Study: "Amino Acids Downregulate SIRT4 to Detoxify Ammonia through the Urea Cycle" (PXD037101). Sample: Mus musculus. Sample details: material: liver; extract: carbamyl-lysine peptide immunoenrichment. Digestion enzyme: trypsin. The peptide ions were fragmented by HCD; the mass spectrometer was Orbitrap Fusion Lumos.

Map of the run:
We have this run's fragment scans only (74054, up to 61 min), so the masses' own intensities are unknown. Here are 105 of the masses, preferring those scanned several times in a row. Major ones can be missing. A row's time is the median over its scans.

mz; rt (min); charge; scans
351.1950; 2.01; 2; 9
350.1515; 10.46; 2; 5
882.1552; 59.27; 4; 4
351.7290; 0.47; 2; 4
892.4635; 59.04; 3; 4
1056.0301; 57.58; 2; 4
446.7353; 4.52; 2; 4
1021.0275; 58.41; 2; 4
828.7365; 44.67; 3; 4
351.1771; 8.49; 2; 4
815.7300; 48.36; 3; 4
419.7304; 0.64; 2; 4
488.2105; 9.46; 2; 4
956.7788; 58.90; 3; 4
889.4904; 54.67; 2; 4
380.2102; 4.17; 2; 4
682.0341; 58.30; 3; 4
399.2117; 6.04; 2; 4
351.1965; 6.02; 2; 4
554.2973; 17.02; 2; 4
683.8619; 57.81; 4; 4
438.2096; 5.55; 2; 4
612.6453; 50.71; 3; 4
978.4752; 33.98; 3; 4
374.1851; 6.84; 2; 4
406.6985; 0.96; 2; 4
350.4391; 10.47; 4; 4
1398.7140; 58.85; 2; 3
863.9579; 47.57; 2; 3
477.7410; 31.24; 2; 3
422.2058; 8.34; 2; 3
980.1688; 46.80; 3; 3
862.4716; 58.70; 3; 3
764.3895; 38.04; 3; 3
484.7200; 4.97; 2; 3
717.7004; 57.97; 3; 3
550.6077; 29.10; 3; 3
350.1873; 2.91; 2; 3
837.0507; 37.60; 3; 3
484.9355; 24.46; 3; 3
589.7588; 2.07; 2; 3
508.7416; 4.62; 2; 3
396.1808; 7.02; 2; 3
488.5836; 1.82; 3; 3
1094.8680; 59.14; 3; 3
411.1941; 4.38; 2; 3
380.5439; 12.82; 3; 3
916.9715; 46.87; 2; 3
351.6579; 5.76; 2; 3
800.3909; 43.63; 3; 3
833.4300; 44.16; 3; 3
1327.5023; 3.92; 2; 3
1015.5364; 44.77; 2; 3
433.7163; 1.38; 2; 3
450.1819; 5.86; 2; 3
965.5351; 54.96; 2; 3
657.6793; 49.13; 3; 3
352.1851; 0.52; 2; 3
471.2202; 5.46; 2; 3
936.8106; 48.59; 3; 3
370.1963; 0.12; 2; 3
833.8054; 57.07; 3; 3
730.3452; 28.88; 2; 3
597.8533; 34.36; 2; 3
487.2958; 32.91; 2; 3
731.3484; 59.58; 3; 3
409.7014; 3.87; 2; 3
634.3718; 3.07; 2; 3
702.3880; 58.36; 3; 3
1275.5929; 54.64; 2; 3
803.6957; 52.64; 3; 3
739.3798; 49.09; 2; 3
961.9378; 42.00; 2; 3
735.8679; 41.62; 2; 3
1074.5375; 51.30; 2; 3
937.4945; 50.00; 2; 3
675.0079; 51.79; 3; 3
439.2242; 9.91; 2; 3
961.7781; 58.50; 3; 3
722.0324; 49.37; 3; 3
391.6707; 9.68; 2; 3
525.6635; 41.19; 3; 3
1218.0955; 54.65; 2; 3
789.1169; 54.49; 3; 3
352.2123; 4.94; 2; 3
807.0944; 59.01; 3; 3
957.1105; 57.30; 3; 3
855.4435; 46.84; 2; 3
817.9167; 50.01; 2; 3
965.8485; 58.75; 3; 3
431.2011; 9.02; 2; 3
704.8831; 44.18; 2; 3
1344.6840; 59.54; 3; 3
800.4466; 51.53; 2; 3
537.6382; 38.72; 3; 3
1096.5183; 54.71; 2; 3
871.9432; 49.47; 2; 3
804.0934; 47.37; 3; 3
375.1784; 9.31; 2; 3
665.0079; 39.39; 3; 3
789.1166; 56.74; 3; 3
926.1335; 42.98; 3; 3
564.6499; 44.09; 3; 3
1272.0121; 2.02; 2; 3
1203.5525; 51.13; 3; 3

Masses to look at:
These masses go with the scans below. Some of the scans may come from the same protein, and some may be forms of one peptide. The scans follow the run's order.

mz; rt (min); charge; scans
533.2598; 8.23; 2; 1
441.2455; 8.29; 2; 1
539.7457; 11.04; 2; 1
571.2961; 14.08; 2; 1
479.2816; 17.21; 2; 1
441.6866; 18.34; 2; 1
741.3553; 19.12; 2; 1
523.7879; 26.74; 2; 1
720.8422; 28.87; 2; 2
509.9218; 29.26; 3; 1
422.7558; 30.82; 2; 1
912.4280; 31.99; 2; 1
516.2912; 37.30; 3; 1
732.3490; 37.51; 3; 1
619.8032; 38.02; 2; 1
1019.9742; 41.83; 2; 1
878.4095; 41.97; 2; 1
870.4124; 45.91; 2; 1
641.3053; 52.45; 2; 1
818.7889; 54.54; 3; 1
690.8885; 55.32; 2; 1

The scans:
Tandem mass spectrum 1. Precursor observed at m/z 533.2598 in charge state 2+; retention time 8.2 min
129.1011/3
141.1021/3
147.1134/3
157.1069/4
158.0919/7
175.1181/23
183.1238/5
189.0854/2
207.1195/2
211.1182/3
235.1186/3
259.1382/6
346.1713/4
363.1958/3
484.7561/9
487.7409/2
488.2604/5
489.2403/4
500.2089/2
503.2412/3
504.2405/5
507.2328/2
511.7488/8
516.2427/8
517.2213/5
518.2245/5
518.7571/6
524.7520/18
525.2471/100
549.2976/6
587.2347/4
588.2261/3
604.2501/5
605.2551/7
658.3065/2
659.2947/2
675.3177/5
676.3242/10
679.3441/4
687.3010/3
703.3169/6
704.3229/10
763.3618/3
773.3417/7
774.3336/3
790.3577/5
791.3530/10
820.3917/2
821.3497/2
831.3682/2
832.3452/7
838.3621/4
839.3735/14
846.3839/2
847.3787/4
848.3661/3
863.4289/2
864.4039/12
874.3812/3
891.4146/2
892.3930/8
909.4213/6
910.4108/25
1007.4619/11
Match: RAC[+57.0215]ESVSTR
Posterior probability: 99%
From: Hexokinase-4 (Gck, P52792)
What each peak is: 175.1181 y1, 363.1958 y3, 549.2976 y5, 838.3621 y7, 909.4213 y8, 517.2213 b4, 604.2501 b5, 703.3169 b6, 790.3577 b7, 891.4146 b8, 157.1069 y1-H2O, 158.0919 y1-NH3, 259.1382 y2-NH3, 346.1713 y3-NH3, 821.3497 y7-NH3, 892.3930 y8-NH3, 211.1182 b2-NH3, 587.2347 b5-NH3, 874.3812 b8-NH3, 524.7520 precursor-NH3^2

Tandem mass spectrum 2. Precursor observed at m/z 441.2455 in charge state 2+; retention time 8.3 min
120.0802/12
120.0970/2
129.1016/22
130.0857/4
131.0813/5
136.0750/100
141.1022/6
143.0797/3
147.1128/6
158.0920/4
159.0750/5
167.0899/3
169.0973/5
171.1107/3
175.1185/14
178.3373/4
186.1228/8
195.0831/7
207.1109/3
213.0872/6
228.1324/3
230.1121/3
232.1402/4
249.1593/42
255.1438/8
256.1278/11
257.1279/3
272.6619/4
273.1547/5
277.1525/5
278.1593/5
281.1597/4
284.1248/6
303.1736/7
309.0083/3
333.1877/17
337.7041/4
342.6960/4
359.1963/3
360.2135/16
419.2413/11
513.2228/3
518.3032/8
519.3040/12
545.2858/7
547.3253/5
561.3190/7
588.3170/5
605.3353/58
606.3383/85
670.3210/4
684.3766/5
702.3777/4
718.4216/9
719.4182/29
Match: YLSK[+57.0215]TGR
Posterior probability: 90%
From: Aconitate hydratase, mitochondrial (Aco2, Q99KI0)
What each peak is: 175.1185 y1, 232.1402 y2, 333.1877 y3, 518.3032 y4, 605.3353 y5, 303.1736 y5^2, 718.4216 y6, 277.1525 b2, 158.0920 y1-NH3, 249.1593 a2, 131.0813 internal TG-CO, 159.0750 internal TG, 255.1438 internal SK[+57.0215]-H2O, 273.1547 internal SK[+57.0215], 136.0750 Imm-Y

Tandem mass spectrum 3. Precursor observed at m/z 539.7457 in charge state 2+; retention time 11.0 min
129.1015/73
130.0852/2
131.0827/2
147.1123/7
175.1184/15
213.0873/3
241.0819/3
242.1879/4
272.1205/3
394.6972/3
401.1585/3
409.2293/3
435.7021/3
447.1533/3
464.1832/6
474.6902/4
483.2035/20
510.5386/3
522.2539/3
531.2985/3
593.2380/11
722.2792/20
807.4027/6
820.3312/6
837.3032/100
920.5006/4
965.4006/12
Match: LKDEEC[+57.0215]ER
Posterior probability: 99%
From: Guanine nucleotide exchange factor for Rab-3A (Rab3il1, Q8VDV3)
What each peak is: 175.1184 y1, 464.1832 y3, 593.2380 y4, 722.2792 y5, 837.3032 y6, 965.4006 y7, 483.2035 y7^2, 242.1879 b2, 474.6902 y7-NH3^2

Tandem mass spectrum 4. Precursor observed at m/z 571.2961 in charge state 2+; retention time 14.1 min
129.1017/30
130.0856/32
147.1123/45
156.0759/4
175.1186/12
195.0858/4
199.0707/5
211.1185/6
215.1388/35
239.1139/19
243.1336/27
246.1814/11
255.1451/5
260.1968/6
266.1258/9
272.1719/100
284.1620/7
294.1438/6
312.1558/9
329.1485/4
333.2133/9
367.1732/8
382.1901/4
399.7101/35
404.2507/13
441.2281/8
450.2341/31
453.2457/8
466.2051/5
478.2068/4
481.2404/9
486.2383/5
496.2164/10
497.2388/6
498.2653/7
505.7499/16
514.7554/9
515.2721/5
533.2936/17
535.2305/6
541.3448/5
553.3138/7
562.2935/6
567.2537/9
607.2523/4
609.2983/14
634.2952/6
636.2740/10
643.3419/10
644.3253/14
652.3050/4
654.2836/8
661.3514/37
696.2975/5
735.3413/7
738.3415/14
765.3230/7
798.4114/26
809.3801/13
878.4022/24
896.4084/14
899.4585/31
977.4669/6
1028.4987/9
Match: LETHQEASVK
Posterior probability: 99%
From: Hexokinase-4 (Gck, P52792)
What each peak is: 147.1123 y1, 246.1814 y2, 333.2133 y3, 404.2507 y4, 533.2936 y5, 661.3514 y6, 798.4114 y7, 399.7101 y7^2, 899.4585 y8, 450.2341 y8^2, 1028.4987 y9, 514.7554 y9^2, 243.1336 b2, 481.2404 b4, 609.2983 b5, 738.3415 b6, 809.3801 b7, 896.4084 b8, 129.1017 y1-H2O, 130.0856 y1-NH3, 643.3419 y6-H2O, 644.3253 y6-NH3, 441.2281 y8-H2O^2, 505.7499 y9-H2O^2, 878.4022 b8-H2O, 977.4669 b9-H2O, 215.1388 a2, 453.2457 a4, 562.2935 precursor-H2O^2, 211.1185 internal TH-CO, 239.1139 internal TH, 266.1258 internal HQ, 329.1485 internal QEA, 367.1732 internal THQ, 466.2051 internal HQEA, 496.2164 internal ETHQ

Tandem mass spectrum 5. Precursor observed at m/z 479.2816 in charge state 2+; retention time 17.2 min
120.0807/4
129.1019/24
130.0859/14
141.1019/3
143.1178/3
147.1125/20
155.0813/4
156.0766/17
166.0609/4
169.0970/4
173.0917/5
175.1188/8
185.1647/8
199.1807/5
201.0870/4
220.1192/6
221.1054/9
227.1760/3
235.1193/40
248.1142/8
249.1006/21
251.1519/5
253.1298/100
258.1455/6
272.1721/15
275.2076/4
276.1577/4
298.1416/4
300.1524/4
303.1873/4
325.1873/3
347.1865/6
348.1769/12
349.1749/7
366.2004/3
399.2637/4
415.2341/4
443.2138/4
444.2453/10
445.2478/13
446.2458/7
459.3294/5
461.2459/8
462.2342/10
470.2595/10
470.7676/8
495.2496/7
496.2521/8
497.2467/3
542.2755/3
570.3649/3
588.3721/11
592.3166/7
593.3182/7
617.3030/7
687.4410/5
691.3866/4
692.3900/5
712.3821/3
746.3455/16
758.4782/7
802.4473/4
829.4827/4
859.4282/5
Match: C[+57.0215]PK[+57.0215]VIGVK
Posterior probability: 35%
From: Aconitate hydratase, mitochondrial (Aco2, Q99KI0), if the peptide is right
What each peak is: 147.1125 y1, 399.2637 y7^2, 542.2755 b4, 712.3821 b6, 129.1019 y1-H2O, 130.0859 y1-NH3, 348.1769 b6-NH3^2, 470.7676 precursor-NH3^2

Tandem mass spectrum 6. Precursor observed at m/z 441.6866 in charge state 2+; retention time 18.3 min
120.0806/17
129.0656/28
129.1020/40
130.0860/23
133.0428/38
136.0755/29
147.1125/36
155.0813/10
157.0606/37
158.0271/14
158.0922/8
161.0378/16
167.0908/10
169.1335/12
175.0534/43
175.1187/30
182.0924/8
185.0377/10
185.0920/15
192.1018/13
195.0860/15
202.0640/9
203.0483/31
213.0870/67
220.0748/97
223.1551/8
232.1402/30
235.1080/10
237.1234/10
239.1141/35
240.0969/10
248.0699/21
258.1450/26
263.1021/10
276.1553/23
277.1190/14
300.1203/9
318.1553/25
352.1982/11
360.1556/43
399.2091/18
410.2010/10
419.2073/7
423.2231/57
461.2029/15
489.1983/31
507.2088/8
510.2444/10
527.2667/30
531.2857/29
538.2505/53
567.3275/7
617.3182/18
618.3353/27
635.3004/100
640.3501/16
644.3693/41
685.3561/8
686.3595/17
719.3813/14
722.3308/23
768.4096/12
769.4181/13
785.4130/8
Match: C[+57.0215]SPDFEK
Posterior probability: 99%
From: Glutathione S-transferase Mu 3 (Gstm3, P19639)
What each peak is: 147.1125 y1, 276.1553 y2, 423.2231 y3, 538.2505 y4, 635.3004 y5, 318.1553 y5^2, 722.3308 y6, 248.0699 b2, 129.1020 y1-H2O, 130.0860 y1-NH3, 258.1450 y2-H2O, 133.0428 a1, 220.0748 a2, 300.1203 internal SPD, 360.1556 internal PDF, 489.1983 internal PDFE, 120.0806 Imm-F

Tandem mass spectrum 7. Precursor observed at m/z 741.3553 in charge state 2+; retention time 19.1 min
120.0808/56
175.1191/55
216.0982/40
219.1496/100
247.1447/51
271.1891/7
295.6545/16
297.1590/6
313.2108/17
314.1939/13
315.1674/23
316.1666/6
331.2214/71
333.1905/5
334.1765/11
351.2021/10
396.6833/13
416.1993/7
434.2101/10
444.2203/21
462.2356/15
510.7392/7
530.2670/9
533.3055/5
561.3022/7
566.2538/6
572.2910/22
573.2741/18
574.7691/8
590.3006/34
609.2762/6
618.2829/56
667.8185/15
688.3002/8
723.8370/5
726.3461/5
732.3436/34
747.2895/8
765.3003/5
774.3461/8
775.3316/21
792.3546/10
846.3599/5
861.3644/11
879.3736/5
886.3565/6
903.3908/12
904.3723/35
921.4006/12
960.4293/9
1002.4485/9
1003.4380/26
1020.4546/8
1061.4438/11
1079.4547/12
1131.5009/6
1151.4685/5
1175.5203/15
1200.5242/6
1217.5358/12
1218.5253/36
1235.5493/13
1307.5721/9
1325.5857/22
Match: FVSQVESDSGDRR
Posterior probability: 99%
From: Hexokinase-4 (Gck, P52792)
What each peak is: 175.1191 y1, 331.2214 y2, 590.3006 y5, 792.3546 y7, 396.6833 y7^2, 921.4006 y8, 510.7392 y9^2, 574.7691 y10^2, 1235.5493 y11, 618.2829 y11^2, 667.8185 y12^2, 247.1447 b2, 334.1765 b3, 462.2356 b4, 561.3022 b5, 1307.5721 b12, 313.2108 y2-H2O, 314.1939 y2-NH3, 572.2910 y5-H2O, 573.2741 y5-NH3, 688.3002 y6-NH3, 774.3461 y7-H2O, 775.3316 y7-NH3, 903.3908 y8-H2O, 904.3723 y8-NH3, 1002.4485 y9-H2O, 1003.4380 y9-NH3, 1131.5009 y10-NH3, 566.2538 y10-NH3^2, 1218.5253 y11-NH3, 609.2762 y11-H2O^2, 316.1666 b3-H2O, 444.2203 b4-H2O, 219.1496 a2, 533.3055 a5, 732.3436 precursor-H2O^2, 216.0982 internal SQ, 315.1674 internal VSQ, 120.0808 Imm-F

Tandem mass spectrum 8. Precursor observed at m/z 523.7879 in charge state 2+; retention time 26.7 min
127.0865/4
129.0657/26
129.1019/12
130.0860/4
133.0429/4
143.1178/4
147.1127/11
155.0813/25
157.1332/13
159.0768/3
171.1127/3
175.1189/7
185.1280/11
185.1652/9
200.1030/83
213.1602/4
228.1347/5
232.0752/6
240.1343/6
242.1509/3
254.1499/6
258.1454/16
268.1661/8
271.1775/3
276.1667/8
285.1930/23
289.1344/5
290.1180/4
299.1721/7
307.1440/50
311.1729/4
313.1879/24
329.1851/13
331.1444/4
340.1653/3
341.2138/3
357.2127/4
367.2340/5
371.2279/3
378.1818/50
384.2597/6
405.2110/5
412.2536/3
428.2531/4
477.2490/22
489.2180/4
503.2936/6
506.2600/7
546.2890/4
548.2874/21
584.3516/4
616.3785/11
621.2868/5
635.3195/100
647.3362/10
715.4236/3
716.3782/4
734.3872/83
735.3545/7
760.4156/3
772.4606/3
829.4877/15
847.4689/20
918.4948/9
Match: GAALVSAVAC[+57.0215]K
Posterior probability: 99%
From: Hexokinase-4 (Gck, P52792)
What each peak is: 147.1127 y1, 307.1440 y2, 378.1818 y3, 477.2490 y4, 548.2874 y5, 635.3195 y6, 734.3872 y7, 847.4689 y8, 129.0657 b2, 200.1030 b3, 313.1879 b4, 412.2536 b5, 129.1019 y1-H2O, 130.0860 y1-NH3, 289.1344 y2-H2O, 290.1180 y2-NH3, 716.3782 y7-H2O, 285.1930 a4, 384.2597 a5, 143.1178 internal AV-CO, 157.1332 internal AL-CO, 159.0768 internal SA, 171.1127 internal AV, 185.1280 internal AL, 185.1652 internal LV-CO, 213.1602 internal LV, 232.0752 internal AC[+57.0215], 240.1343 internal VSA-H2O, 242.1509 internal AVA, 258.1454 internal VSA, 331.1444 internal VAC[+57.0215], 357.2127 internal VSAV, 371.2279 internal ALVS, 133.0429 Imm-C(cam)

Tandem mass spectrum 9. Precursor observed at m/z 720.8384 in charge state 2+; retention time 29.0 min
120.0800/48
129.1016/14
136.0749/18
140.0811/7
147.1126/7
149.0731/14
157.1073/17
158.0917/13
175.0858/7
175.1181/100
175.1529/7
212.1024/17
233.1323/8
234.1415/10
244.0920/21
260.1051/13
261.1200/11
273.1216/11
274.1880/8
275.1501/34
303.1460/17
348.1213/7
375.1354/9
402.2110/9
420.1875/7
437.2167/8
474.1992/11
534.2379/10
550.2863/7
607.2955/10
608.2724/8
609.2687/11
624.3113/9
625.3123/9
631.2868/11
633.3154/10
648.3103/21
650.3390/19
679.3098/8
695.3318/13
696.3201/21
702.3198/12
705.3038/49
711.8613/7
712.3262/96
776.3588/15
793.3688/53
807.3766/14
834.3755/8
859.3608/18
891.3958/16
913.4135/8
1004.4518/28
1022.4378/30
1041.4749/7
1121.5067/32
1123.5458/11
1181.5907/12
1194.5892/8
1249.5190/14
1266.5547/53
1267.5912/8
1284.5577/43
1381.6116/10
Match: RYVMGDAPNFDR
Posterior probability: 99%
From: Glutathione S-transferase Mu 3 (Gstm3, P19639)
What each peak is: 175.1181 y1, 437.2167 y3, 648.3103 y5, 834.3755 y7, 891.3958 y8, 1022.4378 y9, 1121.5067 y10, 1284.5577 y11, 550.2863 b4, 607.2955 b5, 793.3688 b7, 1004.4518 b9, 1266.5547 b11, 157.1073 y1-H2O, 158.0917 y1-NH3, 273.1216 y2-NH3, 420.1875 y3-NH3, 534.2379 y4-NH3, 631.2868 y5-NH3, 702.3198 y6-NH3, 303.1460 b2-NH3, 402.2110 b3-NH3, 705.3038 b6-NH3, 1249.5190 b11-NH3, 712.3262 precursor-NH3^2, 212.1024 internal PN, 244.0920 internal GDA, 375.1354 internal MGDA, 474.1992 internal PNFD, 120.0800 Imm-F, 136.0749 Imm-Y

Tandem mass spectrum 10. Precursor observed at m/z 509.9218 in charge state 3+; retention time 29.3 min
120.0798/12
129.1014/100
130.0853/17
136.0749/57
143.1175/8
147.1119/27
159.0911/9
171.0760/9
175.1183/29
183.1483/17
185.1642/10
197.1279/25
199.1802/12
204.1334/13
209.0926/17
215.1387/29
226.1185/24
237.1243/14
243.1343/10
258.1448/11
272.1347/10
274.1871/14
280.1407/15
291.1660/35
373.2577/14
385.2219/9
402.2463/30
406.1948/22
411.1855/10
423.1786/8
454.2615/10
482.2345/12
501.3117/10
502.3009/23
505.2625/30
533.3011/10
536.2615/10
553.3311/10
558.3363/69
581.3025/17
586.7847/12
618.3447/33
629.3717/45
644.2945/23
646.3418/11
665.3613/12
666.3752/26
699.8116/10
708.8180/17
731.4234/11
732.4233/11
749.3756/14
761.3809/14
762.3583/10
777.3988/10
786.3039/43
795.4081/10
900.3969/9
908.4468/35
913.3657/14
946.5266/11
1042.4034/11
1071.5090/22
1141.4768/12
Match: AAHMC[+57.0215]SAGLAGVINR
Posterior probability: 99%
From: Hexokinase-4 (Gck, P52792)
What each peak is: 175.1183 y1, 402.2463 y3, 501.3117 y4, 558.3363 y5, 629.3717 y6, 280.1407 b3, 411.1855 b4, 786.3039 b8, 272.1347 y2-NH3, 385.2219 y3-NH3
Further peaks fit a co-eluting peptide: DKPLKDVIIVDSGK [z=3] - 147.1119 y1, 204.1334 y2, 291.1660 y3, 406.1948 y4, 505.2625 y5, 618.3447 y6

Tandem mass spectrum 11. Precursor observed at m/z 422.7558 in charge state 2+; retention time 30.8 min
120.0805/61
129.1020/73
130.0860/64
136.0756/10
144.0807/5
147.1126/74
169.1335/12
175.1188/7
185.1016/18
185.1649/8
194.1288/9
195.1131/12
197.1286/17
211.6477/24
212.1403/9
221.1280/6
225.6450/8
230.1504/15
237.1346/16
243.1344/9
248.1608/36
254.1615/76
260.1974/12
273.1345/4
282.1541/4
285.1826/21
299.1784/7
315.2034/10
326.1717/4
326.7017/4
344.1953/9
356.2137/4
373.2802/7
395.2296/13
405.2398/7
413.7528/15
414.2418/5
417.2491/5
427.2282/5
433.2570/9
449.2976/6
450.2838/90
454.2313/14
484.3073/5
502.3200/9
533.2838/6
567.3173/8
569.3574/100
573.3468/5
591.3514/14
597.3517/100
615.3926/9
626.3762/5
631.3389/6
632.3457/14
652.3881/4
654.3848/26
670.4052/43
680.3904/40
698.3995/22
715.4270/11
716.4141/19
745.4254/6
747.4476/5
Match: PRPVFTK
Posterior probability: 95%
From: Glutathione S-transferase Mu 3 (Gstm3, P19639)
What each peak is: 147.1126 y1, 248.1608 y2, 395.2296 y3, 591.3514 y5, 747.4476 y6, 254.1615 b2, 450.2838 b4, 225.6450 b4^2, 597.3517 b5, 299.1784 b5^2, 698.3995 b6, 129.1020 y1-H2O, 130.0860 y1-NH3, 230.1504 y2-H2O, 237.1346 b2-NH3, 433.2570 b4-NH3, 680.3904 b6-H2O, 569.3574 a5, 670.4052 a6, 413.7528 precursor-H2O^2, 414.2418 precursor-NH3^2, 169.1335 internal PV-CO, 197.1286 internal PV, 344.1953 internal PVF, 120.0805 Imm-F

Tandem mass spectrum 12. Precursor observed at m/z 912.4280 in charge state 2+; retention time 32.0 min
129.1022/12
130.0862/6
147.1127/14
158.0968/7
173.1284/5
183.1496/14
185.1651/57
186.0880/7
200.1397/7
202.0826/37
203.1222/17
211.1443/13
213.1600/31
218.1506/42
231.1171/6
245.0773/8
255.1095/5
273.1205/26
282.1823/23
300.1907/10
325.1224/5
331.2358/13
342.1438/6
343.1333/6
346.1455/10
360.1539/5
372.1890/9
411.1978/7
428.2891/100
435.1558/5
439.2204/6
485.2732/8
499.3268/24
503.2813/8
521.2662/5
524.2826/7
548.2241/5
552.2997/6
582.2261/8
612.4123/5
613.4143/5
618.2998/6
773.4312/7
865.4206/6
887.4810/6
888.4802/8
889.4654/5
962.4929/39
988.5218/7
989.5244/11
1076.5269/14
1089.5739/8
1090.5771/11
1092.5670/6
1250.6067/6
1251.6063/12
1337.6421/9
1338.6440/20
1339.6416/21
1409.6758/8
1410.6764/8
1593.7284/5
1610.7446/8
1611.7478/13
Match: MVDESSVNPGQQLYEK
Posterior probability: 90%
From: Hexokinase-4 (Gck, P52792)
What each peak is: 147.1127 y1, 439.2204 y3, 552.2997 y4, 962.4929 y8, 1076.5269 y9, 1593.7284 y14, 231.1171 b2, 346.1455 b3, 129.1022 y1-H2O, 130.0862 y1-NH3, 203.1222 a2

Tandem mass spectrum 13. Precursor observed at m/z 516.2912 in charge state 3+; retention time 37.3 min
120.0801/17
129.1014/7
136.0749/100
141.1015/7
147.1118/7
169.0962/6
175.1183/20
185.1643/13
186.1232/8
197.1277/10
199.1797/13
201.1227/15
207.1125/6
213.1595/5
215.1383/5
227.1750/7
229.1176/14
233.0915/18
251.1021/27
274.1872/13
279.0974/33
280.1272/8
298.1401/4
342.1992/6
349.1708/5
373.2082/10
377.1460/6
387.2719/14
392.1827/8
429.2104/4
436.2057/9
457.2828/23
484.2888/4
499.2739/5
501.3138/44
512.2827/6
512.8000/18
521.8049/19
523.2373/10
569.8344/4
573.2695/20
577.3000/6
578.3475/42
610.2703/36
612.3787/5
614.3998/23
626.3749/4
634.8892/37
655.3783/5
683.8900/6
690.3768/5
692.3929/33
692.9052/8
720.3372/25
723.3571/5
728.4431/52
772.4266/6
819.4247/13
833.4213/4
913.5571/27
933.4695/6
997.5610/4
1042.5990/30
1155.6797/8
Match: YDLLEK[+57.0215]NINIVR
Posterior probability: 90%
From: Aconitate hydratase, mitochondrial (Aco2, Q99KI0)
What each peak is: 175.1183 y1, 274.1872 y2, 387.2719 y3, 501.3138 y4, 614.3998 y5, 728.4431 y6, 913.5571 y7, 457.2828 y7^2, 1042.5990 y8, 521.8049 y8^2, 1155.6797 y9, 578.3475 y9^2, 634.8892 y10^2, 692.3929 y11^2, 279.0974 b2, 392.1827 b3, 819.4247 b6, 933.4695 b7, 484.2888 y4-NH3, 512.8000 y8-H2O^2, 569.8344 y9-NH3^2, 626.3749 y10-NH3^2, 683.8900 y11-NH3^2, 251.1021 a2, 185.1643 internal IV-CO, 199.1797 internal LL-CO, 201.1227 internal DL-CO, 213.1595 internal IV, 227.1750 internal LL, 229.1176 internal DL, 429.2104 internal EK[+57.0215]N, 136.0749 Imm-Y

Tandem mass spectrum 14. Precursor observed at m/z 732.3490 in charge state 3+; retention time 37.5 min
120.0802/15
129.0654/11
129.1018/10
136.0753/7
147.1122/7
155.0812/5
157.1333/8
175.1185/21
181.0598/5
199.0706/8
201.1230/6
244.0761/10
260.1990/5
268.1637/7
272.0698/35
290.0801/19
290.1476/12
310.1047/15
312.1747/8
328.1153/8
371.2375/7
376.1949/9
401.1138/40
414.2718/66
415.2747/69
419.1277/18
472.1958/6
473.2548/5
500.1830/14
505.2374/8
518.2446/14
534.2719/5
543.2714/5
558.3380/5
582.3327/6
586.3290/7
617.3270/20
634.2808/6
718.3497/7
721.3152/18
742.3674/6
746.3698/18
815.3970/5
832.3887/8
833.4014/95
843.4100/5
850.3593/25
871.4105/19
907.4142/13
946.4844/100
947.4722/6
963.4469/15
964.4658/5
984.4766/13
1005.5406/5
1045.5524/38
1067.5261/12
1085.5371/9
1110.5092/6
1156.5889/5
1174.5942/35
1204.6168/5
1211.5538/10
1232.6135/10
Match: RLTPNC[+57.0215]EITFIESEEGSGR
Posterior probability: 99%
From: Hexokinase-4 (Gck, P52792)
What each peak is: 175.1185 y1, 376.1949 y4, 505.2374 y5, 634.2808 y6, 721.3152 y7, 850.3593 y8, 963.4469 y9, 1110.5092 y10, 1211.5538 y11, 371.2375 b3, 582.3327 b5, 742.3674 b6, 871.4105 b7, 984.4766 b8, 1085.5371 b9, 543.2714 b9^2, 1232.6135 b10, 718.3497 y13-H2O^2, 1067.5261 b9-H2O, 534.2719 b9-H2O^2, 843.4100 a7, 1204.6168 a10, 120.0802 Imm-F

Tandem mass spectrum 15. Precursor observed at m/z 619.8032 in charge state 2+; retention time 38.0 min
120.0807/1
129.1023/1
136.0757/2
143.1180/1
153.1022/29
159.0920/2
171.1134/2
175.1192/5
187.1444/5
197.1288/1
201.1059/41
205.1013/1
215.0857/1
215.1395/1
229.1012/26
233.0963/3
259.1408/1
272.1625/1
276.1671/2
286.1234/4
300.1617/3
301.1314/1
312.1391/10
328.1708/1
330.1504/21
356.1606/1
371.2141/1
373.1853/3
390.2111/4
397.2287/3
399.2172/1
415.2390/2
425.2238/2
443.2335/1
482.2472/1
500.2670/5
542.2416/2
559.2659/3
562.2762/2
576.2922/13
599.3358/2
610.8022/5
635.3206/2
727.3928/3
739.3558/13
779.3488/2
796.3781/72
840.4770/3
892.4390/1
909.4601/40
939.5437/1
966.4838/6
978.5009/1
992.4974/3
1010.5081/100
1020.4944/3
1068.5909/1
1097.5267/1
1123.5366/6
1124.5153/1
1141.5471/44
Match: PMTLGYWNTR
Posterior probability: 99%
From: Glutathione S-transferase Mu 3 (Gstm3, P19639)
What each peak is: 175.1192 y1, 276.1671 y2, 390.2111 y3, 576.2922 y4, 739.3558 y5, 796.3781 y6, 909.4601 y7, 1010.5081 y8, 1141.5471 y9, 229.1012 b2, 330.1504 b3, 443.2335 b4, 259.1408 y2-NH3, 373.1853 y3-NH3, 559.2659 y4-NH3, 779.3488 y6-NH3, 892.4390 y7-NH3, 992.4974 y8-H2O, 1123.5366 y9-H2O, 1124.5153 y9-NH3, 562.2762 y9-H2O^2, 312.1391 b3-H2O, 425.2238 b4-H2O, 482.2472 b5-H2O, 201.1059 a2, 415.2390 a4, 610.8022 precursor-H2O^2, 187.1444 internal TL-CO, 197.1288 internal TL-H2O, 205.1013 internal MT-CO, 215.0857 internal MT-H2O, 215.1395 internal TL, 233.0963 internal MT, 272.1625 internal TLG, 301.1314 internal WN, 136.0757 Imm-Y, 159.0920 Imm-W
Further peaks fit a co-eluting peptide: VAEVLQVPPMR [z=2] - 171.1134 b2, 500.2670 y4, 599.3358 y5, 727.3928 y6, 840.4770 y7, 939.5437 y8, 1068.5909 y9

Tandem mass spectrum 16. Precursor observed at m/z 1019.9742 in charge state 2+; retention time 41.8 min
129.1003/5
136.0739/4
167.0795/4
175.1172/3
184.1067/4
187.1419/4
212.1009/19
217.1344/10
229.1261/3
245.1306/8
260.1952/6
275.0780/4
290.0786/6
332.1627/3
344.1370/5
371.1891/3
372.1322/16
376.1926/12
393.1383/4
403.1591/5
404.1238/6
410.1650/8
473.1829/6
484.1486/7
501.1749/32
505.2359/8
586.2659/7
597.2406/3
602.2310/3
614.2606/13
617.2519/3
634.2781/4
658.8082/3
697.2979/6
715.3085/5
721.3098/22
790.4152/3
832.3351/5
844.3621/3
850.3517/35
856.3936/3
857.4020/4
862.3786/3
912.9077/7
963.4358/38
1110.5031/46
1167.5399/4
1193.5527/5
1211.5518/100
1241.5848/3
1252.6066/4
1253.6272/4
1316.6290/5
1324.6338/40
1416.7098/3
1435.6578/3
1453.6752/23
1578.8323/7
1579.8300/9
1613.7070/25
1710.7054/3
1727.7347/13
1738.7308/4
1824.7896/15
Relative to scan 14, this peptide measures about 156.09 Da lighter. The peaks in common include scan 14's y4, y5, y6, y7, y8, y9, y10 and y11. Shifted by that mass: that scan's b6 to 586.2659 (b5 here), b7 to 715.3085 (b6 here).
Match: LTPNC[+57.0215]EITFIESEEGSGR
Posterior probability: 99%
From: Hexokinase-4 (Gck, P52792)
What each peak is: 175.1172 y1, 376.1926 y4, 505.2359 y5, 634.2781 y6, 721.3098 y7, 850.3517 y8, 963.4358 y9, 1110.5031 y10, 1211.5518 y11, 1324.6338 y12, 1453.6752 y13, 1613.7070 y14, 1824.7896 y16, 912.9077 y16^2, 586.2659 b5, 715.3085 b6, 617.2519 y6-NH3, 832.3351 y8-H2O, 1435.6578 y13-H2O, 697.2979 b6-H2O, 187.1419 a2, 184.1067 internal PN-CO, 212.1009 internal PN, 275.0780 internal NC[+57.0215], 290.0786 internal C[+57.0215]E, 372.1322 internal PNC[+57.0215], 404.1238 internal NC[+57.0215]E, 473.1829 internal TPNC[+57.0215], 501.1749 internal PNC[+57.0215]E, 614.2606 internal PNC[+57.0215]EI

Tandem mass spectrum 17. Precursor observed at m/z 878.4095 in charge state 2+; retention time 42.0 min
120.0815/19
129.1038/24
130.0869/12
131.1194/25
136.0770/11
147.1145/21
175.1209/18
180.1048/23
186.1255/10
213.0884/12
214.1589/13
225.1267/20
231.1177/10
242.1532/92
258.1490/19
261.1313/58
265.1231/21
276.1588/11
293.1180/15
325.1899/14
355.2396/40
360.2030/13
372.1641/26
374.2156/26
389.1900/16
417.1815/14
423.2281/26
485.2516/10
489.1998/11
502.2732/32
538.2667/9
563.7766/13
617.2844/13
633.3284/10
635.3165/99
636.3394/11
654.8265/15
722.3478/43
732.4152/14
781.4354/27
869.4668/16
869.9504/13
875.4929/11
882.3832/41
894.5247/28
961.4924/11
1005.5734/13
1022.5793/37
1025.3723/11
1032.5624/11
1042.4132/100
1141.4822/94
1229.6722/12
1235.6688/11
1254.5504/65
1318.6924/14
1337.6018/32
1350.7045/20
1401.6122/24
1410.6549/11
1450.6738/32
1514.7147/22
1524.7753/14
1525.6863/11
Relative to scan 6, the neutral mass is about 873.45 Da heavier. Recurring here: scan 6's y1, y2, y3 and y6.
Match: IQLM[+15.9949]IVC[+57.0215]C[+57.0215]SPDFEK
Posterior probability: 99%
From: Glutathione S-transferase Mu 3 (Gstm3, P19639)
What each peak is: 147.1145 y1, 276.1588 y2, 423.2281 y3, 538.2667 y4, 635.3165 y5, 722.3478 y6, 882.3832 y7, 1042.4132 y8, 1141.4822 y9, 1254.5504 y10, 1401.6122 y11, 1514.7147 y12, 242.1532 b2, 355.2396 b3, 502.2732 b4, 129.1038 y1-H2O, 130.0869 y1-NH3, 258.1490 y2-H2O, 1025.3723 y8-NH3, 1337.6018 y11-CH4SO, 225.1267 b2-NH3, 485.2516 b4-NH3, 214.1589 a2, 213.0884 internal PD, 261.1313 internal LM[+15.9949], 360.2030 internal M[+15.9949]IV, 374.2156 internal LM[+15.9949]I, 389.1900 internal QLM[+15.9949], 120.0815 Imm-F

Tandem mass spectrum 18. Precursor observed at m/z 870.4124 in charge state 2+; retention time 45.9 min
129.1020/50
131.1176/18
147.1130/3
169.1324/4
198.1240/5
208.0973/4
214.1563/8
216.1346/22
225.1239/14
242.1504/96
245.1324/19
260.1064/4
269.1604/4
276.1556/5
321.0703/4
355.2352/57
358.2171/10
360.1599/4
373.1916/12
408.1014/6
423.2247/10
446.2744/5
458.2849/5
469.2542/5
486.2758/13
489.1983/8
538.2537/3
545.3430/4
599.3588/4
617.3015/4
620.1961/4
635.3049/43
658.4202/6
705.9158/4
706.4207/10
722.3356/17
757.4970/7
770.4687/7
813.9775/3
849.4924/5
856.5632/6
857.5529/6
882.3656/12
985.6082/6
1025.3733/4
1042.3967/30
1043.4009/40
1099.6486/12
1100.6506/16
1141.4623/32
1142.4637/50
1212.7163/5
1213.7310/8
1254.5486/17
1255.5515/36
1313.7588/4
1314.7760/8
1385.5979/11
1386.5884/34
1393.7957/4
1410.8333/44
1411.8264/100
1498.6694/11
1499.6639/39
Against scan 17, this peptide measures about 15.99 Da lighter. Shared peaks include scan 17's y3, y4, y5, y6, y7, y8, y9 and y10. Moved by the same mass: scan 17's b4 to 486.2758, y11 to 1385.5979.
Match: IQLMIVC[+57.0215]C[+57.0215]SPDFEK
Posterior probability: 99%
From: Glutathione S-transferase Mu 3 (Gstm3, P19639)
What each peak is: 147.1130 y1, 276.1556 y2, 423.2247 y3, 538.2537 y4, 635.3049 y5, 722.3356 y6, 882.3656 y7, 1042.3967 y8, 1141.4623 y9, 1254.5486 y10, 1385.5979 y11, 1498.6694 y12, 242.1504 b2, 355.2352 b3, 486.2758 b4, 599.3588 b5, 129.1020 y1-H2O, 1025.3733 y8-NH3, 225.1239 b2-NH3, 214.1563 a2, 358.2171 internal LMI, 373.1916 internal QLM, 408.1014 internal C[+57.0215]C[+57.0215]S, 489.1983 internal PDFE

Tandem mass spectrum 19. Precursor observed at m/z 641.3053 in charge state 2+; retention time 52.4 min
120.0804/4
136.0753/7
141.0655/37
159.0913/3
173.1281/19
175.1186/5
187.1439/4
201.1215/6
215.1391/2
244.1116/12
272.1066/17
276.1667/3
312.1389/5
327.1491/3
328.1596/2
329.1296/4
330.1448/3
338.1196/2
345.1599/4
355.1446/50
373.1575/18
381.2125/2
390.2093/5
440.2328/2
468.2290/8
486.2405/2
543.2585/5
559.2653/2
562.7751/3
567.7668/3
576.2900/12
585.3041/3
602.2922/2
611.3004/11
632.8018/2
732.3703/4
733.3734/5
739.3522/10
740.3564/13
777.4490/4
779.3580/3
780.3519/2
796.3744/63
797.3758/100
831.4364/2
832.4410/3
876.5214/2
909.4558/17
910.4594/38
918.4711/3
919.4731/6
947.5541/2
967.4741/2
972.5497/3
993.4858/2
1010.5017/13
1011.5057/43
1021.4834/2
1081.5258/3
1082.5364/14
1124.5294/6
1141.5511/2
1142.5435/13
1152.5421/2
Relative to scan 15, the neutral mass is about 43.00 Da heavier. Shared peaks include scan 15's y2, y3, y4, y5, y6, y7, y8 and y9. Moved by the same mass: that scan's b2 to 272.1066, b3 to 373.1575, b4 to 486.2405.
Match: [+43.0058]-PMTLGYWNTR
Posterior probability: 85%
From: Glutathione S-transferase Mu 3 (Gstm3, P19639)
What each peak is: 175.1186 y1, 276.1667 y2, 390.2093 y3, 576.2900 y4, 739.3522 y5, 796.3744 y6, 909.4558 y7, 1010.5017 y8, 1141.5511 y9, 141.0655 b1, 272.1066 b2, 373.1575 b3, 486.2405 b4, 543.2585 b5, 559.2653 y4-NH3, 779.3580 y6-NH3, 993.4858 y8-NH3, 1124.5294 y9-NH3, 355.1446 b3-H2O, 468.2290 b4-H2O, 244.1116 a2, 345.1599 a3, 632.8018 precursor-NH3^2, 187.1439 internal TL-CO, 215.1391 internal TL, 136.0753 Imm-Y, 159.0913 Imm-W

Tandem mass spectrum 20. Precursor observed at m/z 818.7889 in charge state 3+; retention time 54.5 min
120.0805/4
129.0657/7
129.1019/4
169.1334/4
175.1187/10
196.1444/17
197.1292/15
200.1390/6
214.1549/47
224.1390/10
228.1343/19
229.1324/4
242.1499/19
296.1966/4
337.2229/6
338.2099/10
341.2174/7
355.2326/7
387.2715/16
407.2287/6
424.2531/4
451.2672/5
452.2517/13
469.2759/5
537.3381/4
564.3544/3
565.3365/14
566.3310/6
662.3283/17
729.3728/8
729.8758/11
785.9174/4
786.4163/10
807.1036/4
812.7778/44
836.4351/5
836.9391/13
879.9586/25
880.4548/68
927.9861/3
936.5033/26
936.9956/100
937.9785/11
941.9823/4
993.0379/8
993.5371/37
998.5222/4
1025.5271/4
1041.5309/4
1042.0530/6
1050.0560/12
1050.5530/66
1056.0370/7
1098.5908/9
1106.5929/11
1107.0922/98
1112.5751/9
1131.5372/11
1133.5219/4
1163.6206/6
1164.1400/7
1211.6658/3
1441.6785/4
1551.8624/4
Match: QILNILSTLGLRPSVADC[+57.0215]DIVR as its M+1 isotope
Posterior probability: 98%
From: Hexokinase-4 (Gck, P52792)
What each peak is: 175.1187 y1, 387.2715 y3, 662.3283 y5, 1131.5372 y10, 729.3728 y13^2, 785.9174 y14^2, 836.4351 y15^2, 879.9586 y16^2, 936.5033 y17^2, 993.0379 y18^2, 1050.0560 y19^2, 1106.5929 y20^2, 242.1499 b2, 355.2326 b3, 469.2759 b4, 927.9861 y17-NH3^2, 224.1390 b2-H2O, 337.2229 b3-H2O, 338.2099 b3-NH3, 451.2672 b4-H2O, 452.2517 b4-NH3, 564.3544 b5-H2O, 565.3365 b5-NH3, 1025.5271 b19-NH3^2, 214.1549 a2, 812.7778 precursor-NH3^3, 341.2174 internal ILN, 729.8758 y13^2 13C, 786.4163 y14^2 13C, 836.9391 y15^2 13C, 880.4548 y16^2 13C, 993.5371 y18^2 13C, 1050.5530 y19^2 13C, 1107.0922 y20^2 13C

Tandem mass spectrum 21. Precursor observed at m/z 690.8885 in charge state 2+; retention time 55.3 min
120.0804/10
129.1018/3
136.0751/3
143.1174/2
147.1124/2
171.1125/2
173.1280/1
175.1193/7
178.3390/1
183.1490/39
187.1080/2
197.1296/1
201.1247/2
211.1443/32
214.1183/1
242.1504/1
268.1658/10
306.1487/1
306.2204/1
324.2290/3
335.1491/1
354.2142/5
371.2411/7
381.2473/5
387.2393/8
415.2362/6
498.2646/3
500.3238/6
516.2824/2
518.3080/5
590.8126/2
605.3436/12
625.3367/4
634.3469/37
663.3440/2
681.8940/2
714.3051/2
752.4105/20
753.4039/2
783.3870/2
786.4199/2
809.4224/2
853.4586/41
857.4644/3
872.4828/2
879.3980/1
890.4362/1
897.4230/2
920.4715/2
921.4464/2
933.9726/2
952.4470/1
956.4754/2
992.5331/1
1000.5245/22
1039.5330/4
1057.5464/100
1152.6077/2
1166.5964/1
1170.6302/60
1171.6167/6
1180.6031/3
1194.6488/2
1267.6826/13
Match: LPLGFTFSFPVR
Posterior probability: 99%
From: Hexokinase-4 (Gck, P52792)
What each peak is: 175.1193 y1, 371.2411 y3, 518.3080 y4, 605.3436 y5, 752.4105 y6, 853.4586 y7, 1000.5245 y8, 1057.5464 y9, 1170.6302 y10, 1267.6826 y11, 634.3469 y11^2, 211.1443 b2, 324.2290 b3, 381.2473 b4, 354.2142 y3-NH3, 1039.5330 y9-H2O, 625.3367 y11-H2O^2, 306.2204 b3-H2O, 992.5331 b9-H2O, 183.1490 a2, 143.1174 internal LG-CO, 171.1125 internal LG, 197.1296 internal PV, 268.1658 internal PLG, 415.2362 internal PLGF, 516.2824 internal PLGFT, 120.0804 Imm-F

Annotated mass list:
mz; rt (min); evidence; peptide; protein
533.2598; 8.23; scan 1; RAC[+57.0215]ESVSTR; Gck
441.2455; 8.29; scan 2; YLSK[+57.0215]TGR; Aco2
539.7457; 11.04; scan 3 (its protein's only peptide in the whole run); LKDEEC[+57.0215]ER; Rab3il1 (rests on one peptide)
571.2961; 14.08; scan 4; LETHQEASVK; Gck
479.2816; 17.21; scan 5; C[+57.0215]PK[+57.0215]VIGVK (only a guess); Aco2, if the peptide is right
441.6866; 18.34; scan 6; C[+57.0215]SPDFEK; Gstm3
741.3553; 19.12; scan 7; FVSQVESDSGDRR; Gck
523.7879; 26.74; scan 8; GAALVSAVAC[+57.0215]K; Gck
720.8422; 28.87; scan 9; RYVMGDAPNFDR; Gstm3
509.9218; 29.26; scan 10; AAHMC[+57.0215]SAGLAGVINR; Gck
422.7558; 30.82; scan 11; PRPVFTK; Gstm3
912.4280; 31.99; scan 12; MVDESSVNPGQQLYEK; Gck
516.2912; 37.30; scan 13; YDLLEK[+57.0215]NINIVR; Aco2
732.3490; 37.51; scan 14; RLTPNC[+57.0215]EITFIESEEGSGR; Gck
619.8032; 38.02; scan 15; PMTLGYWNTR; Gstm3
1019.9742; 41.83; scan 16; LTPNC[+57.0215]EITFIESEEGSGR; Gck
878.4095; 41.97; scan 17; IQLM[+15.9949]IVC[+57.0215]C[+57.0215]SPDFEK; Gstm3
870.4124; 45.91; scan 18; IQLMIVC[+57.0215]C[+57.0215]SPDFEK; Gstm3
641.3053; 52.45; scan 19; [+43.0058]-PMTLGYWNTR; Gstm3
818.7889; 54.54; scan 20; QILNILSTLGLRPSVADC[+57.0215]DIVR as its M+1 isotope; Gck
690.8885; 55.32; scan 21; LPLGFTFSFPVR; Gck

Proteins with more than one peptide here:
- Scans 1, 4, 7, 8, 10, 12, 14, 16, 20 and 21: 10 peptides of Hexokinase-4 (Gck, P52792). These scans cover residues 47-56, 144-155, 276-291, 334-392 and 429-458 of its 465 residues.
- Scans 2 and 13: 2 peptides of Aconitate hydratase, mitochondrial (Aco2, Q99KI0). These scans cover residues 45-56 and 306-312 of its 780 residues. Scan 5 may belong here too.
- Scans 6, 9, 11, 15, 17, 18 and 19: 5 peptides of Glutathione S-transferase Mu 3 (Gstm3, P19639). These scans cover residues 2-11, 32-43, 109-122 and 205-211 of its 218 residues.